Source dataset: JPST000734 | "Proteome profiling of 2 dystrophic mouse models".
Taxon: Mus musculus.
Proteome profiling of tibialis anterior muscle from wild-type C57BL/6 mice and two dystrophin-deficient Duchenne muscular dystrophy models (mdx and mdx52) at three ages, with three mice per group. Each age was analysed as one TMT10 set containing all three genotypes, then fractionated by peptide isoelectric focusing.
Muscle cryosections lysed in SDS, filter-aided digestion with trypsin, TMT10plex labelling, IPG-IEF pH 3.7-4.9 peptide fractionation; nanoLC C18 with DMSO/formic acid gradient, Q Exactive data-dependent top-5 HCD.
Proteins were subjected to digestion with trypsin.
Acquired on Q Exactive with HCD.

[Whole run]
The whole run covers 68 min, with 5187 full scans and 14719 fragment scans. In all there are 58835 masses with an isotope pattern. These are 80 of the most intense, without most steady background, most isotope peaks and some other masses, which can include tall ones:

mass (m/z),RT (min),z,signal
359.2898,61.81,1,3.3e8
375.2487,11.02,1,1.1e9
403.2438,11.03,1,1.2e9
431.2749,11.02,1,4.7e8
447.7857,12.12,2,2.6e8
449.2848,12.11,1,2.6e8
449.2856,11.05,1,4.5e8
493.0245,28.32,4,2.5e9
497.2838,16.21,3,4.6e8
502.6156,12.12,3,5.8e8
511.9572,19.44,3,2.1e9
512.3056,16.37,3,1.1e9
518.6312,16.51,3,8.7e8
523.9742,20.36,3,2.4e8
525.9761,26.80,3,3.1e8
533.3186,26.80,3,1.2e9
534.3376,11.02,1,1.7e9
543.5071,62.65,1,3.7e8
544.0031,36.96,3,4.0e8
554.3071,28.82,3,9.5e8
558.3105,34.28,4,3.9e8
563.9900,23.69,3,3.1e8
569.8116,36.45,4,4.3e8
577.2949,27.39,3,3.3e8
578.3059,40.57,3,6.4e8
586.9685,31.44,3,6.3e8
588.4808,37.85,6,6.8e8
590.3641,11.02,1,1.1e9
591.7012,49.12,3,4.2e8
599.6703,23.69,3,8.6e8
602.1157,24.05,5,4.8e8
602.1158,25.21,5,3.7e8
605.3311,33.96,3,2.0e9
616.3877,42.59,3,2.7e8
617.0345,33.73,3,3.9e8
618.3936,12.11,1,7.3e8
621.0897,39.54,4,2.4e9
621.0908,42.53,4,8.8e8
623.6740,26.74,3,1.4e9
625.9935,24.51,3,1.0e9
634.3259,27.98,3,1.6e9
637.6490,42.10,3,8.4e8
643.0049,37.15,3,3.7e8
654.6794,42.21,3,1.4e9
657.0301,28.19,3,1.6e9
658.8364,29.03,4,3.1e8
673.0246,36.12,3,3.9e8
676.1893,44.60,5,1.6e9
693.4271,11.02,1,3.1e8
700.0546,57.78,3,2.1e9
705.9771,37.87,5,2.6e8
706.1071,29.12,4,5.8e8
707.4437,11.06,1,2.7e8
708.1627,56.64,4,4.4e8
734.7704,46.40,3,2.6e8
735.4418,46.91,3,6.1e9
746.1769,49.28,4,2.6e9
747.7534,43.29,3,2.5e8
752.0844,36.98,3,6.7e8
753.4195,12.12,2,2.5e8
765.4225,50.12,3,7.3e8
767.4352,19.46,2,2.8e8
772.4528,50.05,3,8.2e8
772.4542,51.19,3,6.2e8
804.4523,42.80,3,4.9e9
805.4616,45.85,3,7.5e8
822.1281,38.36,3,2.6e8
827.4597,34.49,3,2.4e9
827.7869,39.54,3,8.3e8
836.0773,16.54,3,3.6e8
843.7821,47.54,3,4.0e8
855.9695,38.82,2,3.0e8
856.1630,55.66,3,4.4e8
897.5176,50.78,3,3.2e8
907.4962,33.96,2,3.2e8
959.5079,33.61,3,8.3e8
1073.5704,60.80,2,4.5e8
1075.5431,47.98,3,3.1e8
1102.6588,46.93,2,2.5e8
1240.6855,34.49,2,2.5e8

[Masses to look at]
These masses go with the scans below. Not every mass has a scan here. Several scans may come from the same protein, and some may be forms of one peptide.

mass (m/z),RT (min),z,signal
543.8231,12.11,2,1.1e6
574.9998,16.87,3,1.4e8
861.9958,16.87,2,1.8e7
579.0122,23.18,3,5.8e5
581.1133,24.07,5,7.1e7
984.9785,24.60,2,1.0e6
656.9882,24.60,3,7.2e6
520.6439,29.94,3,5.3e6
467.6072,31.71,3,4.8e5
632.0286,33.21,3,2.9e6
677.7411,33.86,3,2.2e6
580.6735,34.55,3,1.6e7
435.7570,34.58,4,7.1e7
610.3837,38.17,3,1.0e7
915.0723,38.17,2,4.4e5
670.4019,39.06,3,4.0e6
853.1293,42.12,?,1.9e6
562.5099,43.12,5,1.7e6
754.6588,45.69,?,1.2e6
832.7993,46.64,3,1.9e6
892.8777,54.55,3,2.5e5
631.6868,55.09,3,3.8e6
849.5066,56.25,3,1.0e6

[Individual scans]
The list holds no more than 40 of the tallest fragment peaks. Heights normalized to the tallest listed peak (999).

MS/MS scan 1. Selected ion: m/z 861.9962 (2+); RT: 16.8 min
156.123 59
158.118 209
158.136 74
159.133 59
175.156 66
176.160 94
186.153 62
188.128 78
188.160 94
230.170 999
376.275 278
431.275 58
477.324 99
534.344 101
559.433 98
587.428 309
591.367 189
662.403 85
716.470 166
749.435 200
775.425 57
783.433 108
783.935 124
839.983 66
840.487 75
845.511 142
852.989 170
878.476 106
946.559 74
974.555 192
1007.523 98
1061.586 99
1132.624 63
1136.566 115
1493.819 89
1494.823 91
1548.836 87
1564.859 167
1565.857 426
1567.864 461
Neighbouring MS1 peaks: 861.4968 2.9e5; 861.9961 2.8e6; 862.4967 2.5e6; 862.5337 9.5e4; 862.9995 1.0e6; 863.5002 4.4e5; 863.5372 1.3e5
Peak identities: 376.28 = y1 | 477.32 = y2 | 534.34 = y3 | 591.37 = y4 | 662.40 = y5 | 749.44 = y6 | 878.48 = y7 | 1007.52 = y8 | 1136.57 = y9 | 587.43 = b1 | 716.47 = b2 | 845.51 = b3 | 974.56 = b4 | 1061.59 = b5 | 1132.62 = b6 | 559.43 = a1 | 946.56 = a4 | 852.99 = precursor-H2O(2+) | 230.17 = whole tag
ID: (tmt)-K(tmt)EEESAGGTK(tmt) 99%
Protein: NEDD8-conjugating enzyme Ubc12 (Ube2m, P61082)

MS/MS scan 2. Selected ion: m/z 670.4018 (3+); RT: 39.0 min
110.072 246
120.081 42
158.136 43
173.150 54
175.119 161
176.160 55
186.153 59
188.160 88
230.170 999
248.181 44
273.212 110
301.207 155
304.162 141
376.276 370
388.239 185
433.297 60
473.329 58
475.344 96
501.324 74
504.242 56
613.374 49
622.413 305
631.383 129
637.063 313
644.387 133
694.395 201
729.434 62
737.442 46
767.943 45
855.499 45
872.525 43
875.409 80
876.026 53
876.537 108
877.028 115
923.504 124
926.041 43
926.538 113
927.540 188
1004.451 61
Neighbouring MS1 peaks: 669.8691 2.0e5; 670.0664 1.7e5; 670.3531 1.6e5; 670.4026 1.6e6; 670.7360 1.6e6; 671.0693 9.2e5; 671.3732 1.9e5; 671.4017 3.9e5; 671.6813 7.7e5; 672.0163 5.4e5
Peak identities: 376.28 = y1 | 475.34 = y2 | 622.41 = y3 | 737.44 = y4 | 923.50 = y6 | 301.21 = b1 | 388.24 = b2 | 501.32 = b3 | 729.43 = b4 | 694.40 = b8(2+) | 273.21 = a1 | 473.33 = a3 | 120.08 = F immonium | 230.17 = whole tag
ID: (tmt)-ASIK(succ)K(tmt)GEDFVK(tmt) 90%
Protein: Malate dehydrogenase, mitochondrial (Mdh2, P08249)

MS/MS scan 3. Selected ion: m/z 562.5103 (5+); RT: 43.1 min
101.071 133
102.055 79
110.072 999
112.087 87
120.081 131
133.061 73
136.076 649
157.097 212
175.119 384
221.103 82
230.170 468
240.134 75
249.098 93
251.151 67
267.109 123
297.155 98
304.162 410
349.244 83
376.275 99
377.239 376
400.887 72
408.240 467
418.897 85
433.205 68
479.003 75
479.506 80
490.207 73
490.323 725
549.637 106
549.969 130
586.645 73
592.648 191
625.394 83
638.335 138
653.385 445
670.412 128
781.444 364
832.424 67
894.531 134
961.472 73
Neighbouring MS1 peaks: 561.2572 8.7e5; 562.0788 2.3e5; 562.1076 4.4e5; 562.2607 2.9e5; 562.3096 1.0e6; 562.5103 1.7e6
Peak identities: 175.12 = y1 | 304.16 = y2 | 433.21 = y3 | 408.24 = y6(2+) | 549.64 = y11(3+) | 592.65 = y12(3+) | 638.34 = y13(3+) | 377.24 = b1 | 490.32 = b2 | 653.39 = b3 | 781.44 = b4 | 894.53 = b5 | 349.24 = a1 | 625.39 = a3 | 249.10 = internal-HE-H2O | 251.15 = internal-LH | 267.11 = internal-HE | 101.07 = Q immonium | 102.06 = E immonium | 110.07 = H immonium | 112.09 = R-NH3 immonium | 120.08 = F immonium | 136.08 = Y immonium | 230.17 = whole tag | 549.97 = y11(3+)+i
ID: (tmt)-FLYQLHETEK(tmt)EDLIREER as its M+2 isotope 99%
Protein: U5 small nuclear ribonucleoprotein 200 kDa helicase (Snrnp200, Q6P4T2)

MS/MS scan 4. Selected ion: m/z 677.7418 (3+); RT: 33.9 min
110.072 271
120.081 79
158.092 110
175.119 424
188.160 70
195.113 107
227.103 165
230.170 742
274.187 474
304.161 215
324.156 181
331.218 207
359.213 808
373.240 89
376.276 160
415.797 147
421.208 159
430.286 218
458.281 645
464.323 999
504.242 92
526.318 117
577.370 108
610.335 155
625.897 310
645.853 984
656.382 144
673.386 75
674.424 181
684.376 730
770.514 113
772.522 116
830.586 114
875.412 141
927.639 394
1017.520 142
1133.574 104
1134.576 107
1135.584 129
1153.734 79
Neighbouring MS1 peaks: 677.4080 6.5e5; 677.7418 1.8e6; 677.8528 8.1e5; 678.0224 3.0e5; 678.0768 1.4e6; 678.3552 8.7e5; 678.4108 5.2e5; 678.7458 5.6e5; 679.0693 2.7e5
Peak identities: 376.28 = y1 | 830.59 = y3 | 415.80 = y3(2+) | 927.64 = y4 | 464.32 = y4(2+) | 1153.73 = y6 | 577.37 = y6(2+) | 625.90 = y7(2+) | 674.42 = y8(2+) | 359.21 = b1 | 458.28 = b2 | 684.38 = b4 | 331.22 = a1 | 430.29 = a2 | 656.38 = a4 | 195.11 = internal-PP | 227.10 = internal-PE | 324.16 = internal-PEP | 421.21 = internal-PEPP | 230.17 = whole tag
ID: (tmt)-EVPEPPPEPPK(tmt)K(tmt) 99%
Protein: Ryanodine receptor 1 (Ryr1, E9PZQ0)

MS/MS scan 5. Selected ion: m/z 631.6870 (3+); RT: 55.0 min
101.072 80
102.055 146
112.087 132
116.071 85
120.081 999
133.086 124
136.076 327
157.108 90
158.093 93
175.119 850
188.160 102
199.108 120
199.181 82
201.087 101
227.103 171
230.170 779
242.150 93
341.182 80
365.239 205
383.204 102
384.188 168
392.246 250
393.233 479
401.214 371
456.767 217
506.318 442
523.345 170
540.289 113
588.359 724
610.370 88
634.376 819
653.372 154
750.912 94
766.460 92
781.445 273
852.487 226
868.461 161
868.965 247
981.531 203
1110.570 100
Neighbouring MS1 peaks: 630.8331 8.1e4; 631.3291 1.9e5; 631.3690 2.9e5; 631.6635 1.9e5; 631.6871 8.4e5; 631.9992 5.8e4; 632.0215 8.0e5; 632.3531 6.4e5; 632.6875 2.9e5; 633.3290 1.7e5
Peak identities: 175.12 = y1 | 401.21 = y3 | 392.25 = y6(2+) | 456.77 = y7(2+) | 750.91 = y12(2+) | 393.23 = b1 | 506.32 = b2 | 634.38 = b3 | 781.45 = b4 | 852.49 = b5 | 981.53 = b6 | 1110.57 = b7 | 157.11 = y1-H2O | 158.09 = y1-NH3 | 383.20 = y3-H2O | 384.19 = y3-NH3 | 540.29 = y4-NH3 | 653.37 = y5-NH3 | 766.46 = y6-NH3 | 365.24 = a1 | 199.11 = internal-PE-CO | 201.09 = internal-AE | 227.10 = internal-PE | 242.15 = internal-LQ | 101.07 = Q immonium | 102.06 = E immonium | 112.09 = R-NH3 immonium | 120.08 = F immonium | 136.08 = Y immonium | 230.17 = whole tag
ID: (tmt)-YLQFAEELIRPER 99%
Protein: DNA replication licensing factor MCM6 (Mcm6, P97311)

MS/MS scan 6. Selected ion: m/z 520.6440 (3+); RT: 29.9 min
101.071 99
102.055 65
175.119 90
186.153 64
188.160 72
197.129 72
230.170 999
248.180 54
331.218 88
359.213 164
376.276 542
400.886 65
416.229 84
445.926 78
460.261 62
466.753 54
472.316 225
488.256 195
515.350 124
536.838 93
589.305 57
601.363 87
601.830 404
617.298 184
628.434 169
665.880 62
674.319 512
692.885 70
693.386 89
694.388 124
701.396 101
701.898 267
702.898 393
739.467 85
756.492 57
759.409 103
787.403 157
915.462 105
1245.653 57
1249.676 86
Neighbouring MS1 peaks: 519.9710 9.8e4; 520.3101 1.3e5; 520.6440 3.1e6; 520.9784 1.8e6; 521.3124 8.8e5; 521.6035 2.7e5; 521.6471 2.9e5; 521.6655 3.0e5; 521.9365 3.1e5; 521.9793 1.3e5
Peak identities: 376.28 = y1 | 472.32 = y6(2+) | 536.84 = y7(2+) | 601.36 = y8(2+) | 359.21 = b1 | 488.26 = b2 | 617.30 = b3 | 674.32 = b4 | 787.40 = b5 | 915.46 = b6 | 515.35 = y2-NH3 | 628.43 = y3-NH3 | 756.49 = y4-NH3 | 331.22 = a1 | 460.26 = a2 | 589.31 = a3 | 759.41 = a5 | 101.07 = Q immonium | 102.06 = E immonium | 230.17 = whole tag
ID: (tmt)-EEEGLQLRK(tmt) 50% / (tmt)-EEEGIQLRK(tmt) 50%
The sequence fits with Ile and with Leu.
Protein: Importin subunit alpha-5 (Kpna1, Q60960) (or a close relative)

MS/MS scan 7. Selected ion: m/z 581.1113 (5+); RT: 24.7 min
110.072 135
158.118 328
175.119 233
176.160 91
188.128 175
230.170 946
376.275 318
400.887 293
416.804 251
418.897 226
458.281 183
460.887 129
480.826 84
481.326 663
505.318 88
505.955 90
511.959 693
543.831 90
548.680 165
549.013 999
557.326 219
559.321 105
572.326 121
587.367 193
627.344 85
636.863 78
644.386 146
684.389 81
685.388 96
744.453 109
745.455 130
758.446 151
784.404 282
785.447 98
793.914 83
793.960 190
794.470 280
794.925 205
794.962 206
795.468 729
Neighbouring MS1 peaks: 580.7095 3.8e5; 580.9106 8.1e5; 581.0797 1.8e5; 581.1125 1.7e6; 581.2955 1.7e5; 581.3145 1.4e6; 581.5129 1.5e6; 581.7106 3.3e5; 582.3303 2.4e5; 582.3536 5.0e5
Peak identities: -
ID: unidentified

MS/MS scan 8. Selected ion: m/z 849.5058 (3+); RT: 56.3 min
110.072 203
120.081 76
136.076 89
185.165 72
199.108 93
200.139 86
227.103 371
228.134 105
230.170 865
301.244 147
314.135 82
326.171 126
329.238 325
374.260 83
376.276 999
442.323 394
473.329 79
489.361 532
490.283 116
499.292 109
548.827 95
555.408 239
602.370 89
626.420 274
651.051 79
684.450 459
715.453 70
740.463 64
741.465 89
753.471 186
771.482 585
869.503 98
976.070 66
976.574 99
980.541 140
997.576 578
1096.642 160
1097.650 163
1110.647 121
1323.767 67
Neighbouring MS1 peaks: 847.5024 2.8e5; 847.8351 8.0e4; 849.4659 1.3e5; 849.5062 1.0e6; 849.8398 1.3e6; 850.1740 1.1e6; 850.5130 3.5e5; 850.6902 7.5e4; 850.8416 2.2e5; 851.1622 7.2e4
Peak identities: 376.28 = y1 | 489.36 = y2 | 626.42 = y3 | 740.46 = y4 | 869.50 = y5 | 1110.65 = y7 | 329.24 = b1 | 442.32 = b2 | 555.41 = b3 | 684.45 = b4 | 771.48 = b5 | 997.58 = b7 | 1096.64 = b8 | 1323.77 = b10 | 980.54 = y6-NH3 | 490.28 = y6-H2O(2+) | 753.47 = b5-H2O | 301.24 = a1 | 199.11 = internal-PE-CO | 200.14 = internal-LN-CO | 227.10 = internal-PE | 228.13 = internal-LN | 314.14 = internal-ESP | 326.17 = internal-PEV | 110.07 = H immonium | 230.17 = whole tag | 1097.65 = b8+i
ID: (tmt)-VLIESPEVLNIIQENHIK(tmt) 99%
Protein: Ryanodine receptor 1 (Ryr1, E9PZQ0)

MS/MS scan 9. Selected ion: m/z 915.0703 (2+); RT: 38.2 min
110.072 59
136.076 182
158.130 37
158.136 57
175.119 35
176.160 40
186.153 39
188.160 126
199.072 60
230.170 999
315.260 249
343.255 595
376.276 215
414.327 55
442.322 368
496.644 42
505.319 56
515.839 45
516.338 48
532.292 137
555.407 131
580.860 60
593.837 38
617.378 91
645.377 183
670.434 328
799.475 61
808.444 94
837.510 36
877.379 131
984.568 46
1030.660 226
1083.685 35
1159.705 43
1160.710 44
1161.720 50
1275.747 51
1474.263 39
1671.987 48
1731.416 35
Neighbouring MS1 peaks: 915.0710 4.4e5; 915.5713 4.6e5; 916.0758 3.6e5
Peak identities: 376.28 = y1 | 505.32 = y2 | 1030.66 = y5 | 515.84 = y5(2+) | 1159.71 = y6 | 343.26 = b1 | 442.32 = b2 | 555.41 = b3 | 670.43 = b4 | 799.48 = b5 | 315.26 = a1 | 414.33 = a2 | 230.17 = whole tag | 516.34 = y5(2+)+i | 1160.71 = y6+i | 1161.72 = y6+2i
ID: (tmt)-LVIDEPAK(tmt)EK(tmt) 99%
Protein: Hepatoma-derived growth factor (Hdgf, P51859)

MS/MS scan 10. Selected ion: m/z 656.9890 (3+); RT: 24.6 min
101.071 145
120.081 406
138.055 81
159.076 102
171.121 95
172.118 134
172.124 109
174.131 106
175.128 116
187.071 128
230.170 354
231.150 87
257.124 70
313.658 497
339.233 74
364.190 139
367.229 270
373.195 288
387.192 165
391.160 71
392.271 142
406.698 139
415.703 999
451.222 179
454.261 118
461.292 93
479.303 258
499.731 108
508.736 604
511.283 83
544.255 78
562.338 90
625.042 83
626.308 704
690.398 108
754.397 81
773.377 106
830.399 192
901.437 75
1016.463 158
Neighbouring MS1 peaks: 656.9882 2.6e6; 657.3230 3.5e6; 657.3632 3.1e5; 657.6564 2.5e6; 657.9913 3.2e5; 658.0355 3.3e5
Peak identities: 754.40 = y5 | 367.23 = b1 | 454.26 = b2 | 511.28 = b3 | 626.31 = b4 | 313.66 = b4(2+) | 773.38 = b5 | 387.19 = b5(2+) | 830.40 = b6 | 415.70 = b6(2+) | 901.44 = b7 | 451.22 = b7(2+) | 1016.46 = b8 | 508.74 = b8(2+) | 544.26 = b9(2+) | 406.70 = b6-H2O(2+) | 499.73 = b8-H2O(2+) | 339.23 = a1 | 159.08 = internal-AD-CO | 187.07 = internal-AD | 257.12 = internal-AQG | 391.16 = internal-DFGA | 101.07 = Q immonium | 120.08 = F immonium | 230.17 = whole tag
ID: (tmt)-HSGDFGADAQGAM(diox)SK(tmt) 90%
Protein: Myoglobin (Mb, P04247)

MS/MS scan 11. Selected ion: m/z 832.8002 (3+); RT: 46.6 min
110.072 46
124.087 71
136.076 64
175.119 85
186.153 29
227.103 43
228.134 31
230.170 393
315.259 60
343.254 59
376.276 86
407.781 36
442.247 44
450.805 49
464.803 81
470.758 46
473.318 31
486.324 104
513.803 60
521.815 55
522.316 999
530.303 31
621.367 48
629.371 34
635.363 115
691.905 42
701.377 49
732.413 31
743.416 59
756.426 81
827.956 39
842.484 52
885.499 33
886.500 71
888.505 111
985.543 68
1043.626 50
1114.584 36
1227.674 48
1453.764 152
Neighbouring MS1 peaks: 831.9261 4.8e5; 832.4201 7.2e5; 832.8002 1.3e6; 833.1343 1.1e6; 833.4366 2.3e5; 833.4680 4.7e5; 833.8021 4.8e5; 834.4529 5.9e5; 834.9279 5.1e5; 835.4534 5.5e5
Peak identities: 175.12 = y1 | 629.37 = y5 | 743.42 = y6 | 842.48 = y7 | 985.54 = y8 | 1114.58 = y9 | 1227.67 = y10 | 1453.76 = y12 | 343.25 = b1 | 407.78 = b3(2+) | 464.80 = b4(2+) | 1043.63 = b5 | 522.32 = b5(2+) | 635.36 = b7(2+) | 691.91 = b8(2+) | 756.43 = b9(2+) | 827.96 = b10(2+) | 513.80 = b5-NH3(2+) | 315.26 = a1 | 227.10 = internal-PE | 228.13 = internal-NL | 701.38 = internal-K(tmt)NND | 230.17 = whole tag
ID: (tmt)-IK(tmt)NNDPELEE(me)VNLNNIR 90%
Protein: Tropomodulin-1 (Tmod1, P49813)

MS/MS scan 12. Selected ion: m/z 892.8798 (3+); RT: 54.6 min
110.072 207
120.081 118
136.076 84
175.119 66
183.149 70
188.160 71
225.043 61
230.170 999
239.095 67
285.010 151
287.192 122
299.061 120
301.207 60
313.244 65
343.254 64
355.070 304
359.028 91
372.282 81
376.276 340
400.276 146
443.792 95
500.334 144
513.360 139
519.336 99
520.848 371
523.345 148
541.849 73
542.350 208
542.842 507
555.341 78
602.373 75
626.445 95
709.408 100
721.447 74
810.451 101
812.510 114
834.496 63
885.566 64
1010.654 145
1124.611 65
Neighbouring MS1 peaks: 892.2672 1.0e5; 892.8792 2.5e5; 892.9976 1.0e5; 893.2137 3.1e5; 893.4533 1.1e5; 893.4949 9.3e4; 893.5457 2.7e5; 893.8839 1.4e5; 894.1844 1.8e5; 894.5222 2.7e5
Peak identities: 376.28 = y1 | 519.34 = y2 | 1010.65 = y7 | 287.19 = b1 | 400.28 = b2 | 513.36 = b3 | 626.45 = b4 | 812.51 = b6 | 372.28 = a2 | 230.17 = whole tag
ID: (tmt)-GILLADAAEK(tmt)PEPPALLE(me)K(tmt) 40%
Protein: Cardiac-enriched FHL2-interacting protein (CEFIP, D3Z1D3), if the peptide is right

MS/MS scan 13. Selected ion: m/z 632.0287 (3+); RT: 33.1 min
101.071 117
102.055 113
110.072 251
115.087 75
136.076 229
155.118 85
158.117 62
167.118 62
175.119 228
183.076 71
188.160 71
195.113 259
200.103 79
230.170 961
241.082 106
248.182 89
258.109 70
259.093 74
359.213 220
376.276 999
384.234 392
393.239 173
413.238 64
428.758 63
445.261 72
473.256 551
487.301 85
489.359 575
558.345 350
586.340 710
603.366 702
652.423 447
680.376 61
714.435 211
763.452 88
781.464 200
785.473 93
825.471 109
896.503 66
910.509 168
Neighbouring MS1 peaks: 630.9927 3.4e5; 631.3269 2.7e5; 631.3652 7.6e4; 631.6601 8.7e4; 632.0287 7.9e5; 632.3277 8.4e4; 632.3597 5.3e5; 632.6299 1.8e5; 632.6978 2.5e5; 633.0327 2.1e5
Peak identities: 376.28 = y1 | 489.36 = y2 | 652.42 = y3 | 781.46 = y4 | 910.51 = y5 | 714.44 = b4 | 785.47 = b5 | 393.24 = b5(2+) | 428.76 = b6(2+) | 763.45 = y4-H2O | 384.23 = b5-H2O(2+) | 102.06 = a1 | 101.07 = Q immonium | 136.08 = Y immonium | 230.17 = whole tag
ID: ENLK(tmt)AAQEEYIK(tmt) 98%
Protein: Fructose-bisphosphate aldolase A (Aldoa, P05064)

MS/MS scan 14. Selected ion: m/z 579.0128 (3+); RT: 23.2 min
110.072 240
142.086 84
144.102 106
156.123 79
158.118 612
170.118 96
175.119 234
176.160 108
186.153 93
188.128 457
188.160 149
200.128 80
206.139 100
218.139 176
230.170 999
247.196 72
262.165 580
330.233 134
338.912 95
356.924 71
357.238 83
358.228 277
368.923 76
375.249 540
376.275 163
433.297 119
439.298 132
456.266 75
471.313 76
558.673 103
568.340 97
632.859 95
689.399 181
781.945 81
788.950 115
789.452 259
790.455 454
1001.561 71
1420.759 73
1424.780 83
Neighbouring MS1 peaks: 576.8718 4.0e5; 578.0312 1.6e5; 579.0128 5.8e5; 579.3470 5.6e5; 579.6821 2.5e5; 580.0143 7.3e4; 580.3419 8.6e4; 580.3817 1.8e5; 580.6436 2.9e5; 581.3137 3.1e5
Peak identities: -
ID: no reliable match

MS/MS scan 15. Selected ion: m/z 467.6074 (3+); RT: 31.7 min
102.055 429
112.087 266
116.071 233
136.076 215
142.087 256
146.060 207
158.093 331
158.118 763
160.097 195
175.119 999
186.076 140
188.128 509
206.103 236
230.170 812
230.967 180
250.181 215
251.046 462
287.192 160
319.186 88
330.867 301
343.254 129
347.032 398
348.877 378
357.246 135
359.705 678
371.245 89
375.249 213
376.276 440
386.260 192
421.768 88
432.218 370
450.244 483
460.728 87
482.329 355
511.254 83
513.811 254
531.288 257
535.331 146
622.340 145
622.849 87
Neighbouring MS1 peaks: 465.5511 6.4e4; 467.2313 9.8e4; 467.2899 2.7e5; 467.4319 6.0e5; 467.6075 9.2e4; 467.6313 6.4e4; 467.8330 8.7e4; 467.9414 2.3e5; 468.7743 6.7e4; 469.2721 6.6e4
Peak identities: 175.12 = y1 | 432.22 = y4 | 531.29 = y5 | 343.25 = b1 | 250.18 = b2(2+) | 371.25 = b4(2+) | 513.81 = b7(2+) | 158.09 = y1-NH3 | 482.33 = b2-NH3 | 102.06 = E immonium | 112.09 = R-NH3 immonium | 230.17 = whole tag
ID: (tmt)-LRLEEVGAER 99%
Protein: Breast cancer metastasis-suppressor 1 homolog (Brms1, Q99N20)

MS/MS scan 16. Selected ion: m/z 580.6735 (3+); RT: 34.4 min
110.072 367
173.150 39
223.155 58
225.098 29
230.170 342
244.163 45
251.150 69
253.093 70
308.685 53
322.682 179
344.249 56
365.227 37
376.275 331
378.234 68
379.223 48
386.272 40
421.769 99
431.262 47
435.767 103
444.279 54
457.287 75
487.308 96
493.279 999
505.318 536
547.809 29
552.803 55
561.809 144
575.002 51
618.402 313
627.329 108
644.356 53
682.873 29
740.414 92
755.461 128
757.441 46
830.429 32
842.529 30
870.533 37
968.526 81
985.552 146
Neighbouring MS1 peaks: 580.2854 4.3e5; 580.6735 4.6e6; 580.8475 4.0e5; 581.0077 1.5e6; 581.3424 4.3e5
Peak identities: 376.28 = y1 | 505.32 = y2 | 618.40 = y3 | 755.46 = y4 | 378.23 = y4(2+) | 386.27 = b1 | 644.36 = b3 | 322.68 = b3(2+) | 757.44 = b4 | 379.22 = b4(2+) | 435.77 = b5(2+) | 985.55 = b6 | 493.28 = b6(2+) | 561.81 = b7(2+) | 682.87 = b9(2+) | 487.31 = y2-H2O | 627.33 = b3-NH3 | 740.41 = b4-NH3 | 968.53 = b6-NH3 | 552.80 = b7-H2O(2+) | 575.00 = precursor-NH3(3+) | 223.16 = internal-HL-CO | 225.10 = internal-DH-CO | 251.15 = internal-HL | 253.09 = internal-DH | 110.07 = H immonium | 230.17 = whole tag
ID: (tmt)-REELLDHLEK(tmt) 99%
Protein: Tropomodulin-1 (Tmod1, P49813)

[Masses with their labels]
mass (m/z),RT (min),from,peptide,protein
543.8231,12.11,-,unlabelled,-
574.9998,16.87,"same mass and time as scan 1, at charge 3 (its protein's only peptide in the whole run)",(tmt)-K(tmt)EEESAGGTK(tmt),Ube2m (rests on one peptide)
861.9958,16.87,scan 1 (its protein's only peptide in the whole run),(tmt)-K(tmt)EEESAGGTK(tmt),Ube2m (rests on one peptide)
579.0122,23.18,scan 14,unlabelled,-
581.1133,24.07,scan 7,unlabelled,-
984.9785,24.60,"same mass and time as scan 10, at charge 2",(tmt)-HSGDFGADAQGAM(diox)SK(tmt),Mb
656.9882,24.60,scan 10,(tmt)-HSGDFGADAQGAM(diox)SK(tmt),Mb
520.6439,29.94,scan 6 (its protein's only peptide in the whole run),(tmt)-EEEGLQLRK(tmt) (I or L uncertain),Kpna1 (or a close relative) (rests on one peptide)
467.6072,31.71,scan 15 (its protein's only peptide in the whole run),(tmt)-LRLEEVGAER,Brms1 (rests on one peptide)
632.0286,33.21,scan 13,ENLK(tmt)AAQEEYIK(tmt),Aldoa
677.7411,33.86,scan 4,(tmt)-EVPEPPPEPPK(tmt)K(tmt),Ryr1
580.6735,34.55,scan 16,(tmt)-REELLDHLEK(tmt),Tmod1
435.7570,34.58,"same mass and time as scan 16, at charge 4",(tmt)-REELLDHLEK(tmt),Tmod1
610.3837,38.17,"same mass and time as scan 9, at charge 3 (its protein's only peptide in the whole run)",(tmt)-LVIDEPAK(tmt)EK(tmt),Hdgf (rests on one peptide)
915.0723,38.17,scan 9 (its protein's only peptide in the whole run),(tmt)-LVIDEPAK(tmt)EK(tmt),Hdgf (rests on one peptide)
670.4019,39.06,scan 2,(tmt)-ASIK(succ)K(tmt)GEDFVK(tmt),Mdh2
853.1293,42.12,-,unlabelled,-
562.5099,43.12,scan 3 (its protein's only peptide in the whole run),(tmt)-FLYQLHETEK(tmt)EDLIREER as its M+2 isotope,Snrnp200 (rests on one peptide)
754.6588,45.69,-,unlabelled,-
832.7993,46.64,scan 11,(tmt)-IK(tmt)NNDPELEE(me)VNLNNIR,Tmod1
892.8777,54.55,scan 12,(tmt)-GILLADAAEK(tmt)PEPPALLE(me)K(tmt) (only a guess),"CEFIP, if the peptide is right"
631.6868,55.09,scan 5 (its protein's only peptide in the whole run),(tmt)-YLQFAEELIRPER,Mcm6 (rests on one peptide)
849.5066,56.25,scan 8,(tmt)-VLIESPEVLNIIQENHIK(tmt),Ryr1

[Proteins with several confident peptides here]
- Scans 4 and 8: 2 peptides of Ryanodine receptor 1 (Ryr1, E9PZQ0). These scans cover residues 568-585 and 4507-4518 of its 5035 residues.
- Scans 11 and 16: 2 peptides of Tropomodulin-1 (Tmod1, P49813). These scans cover residues 64-73 and 190-206 of its 359 residues.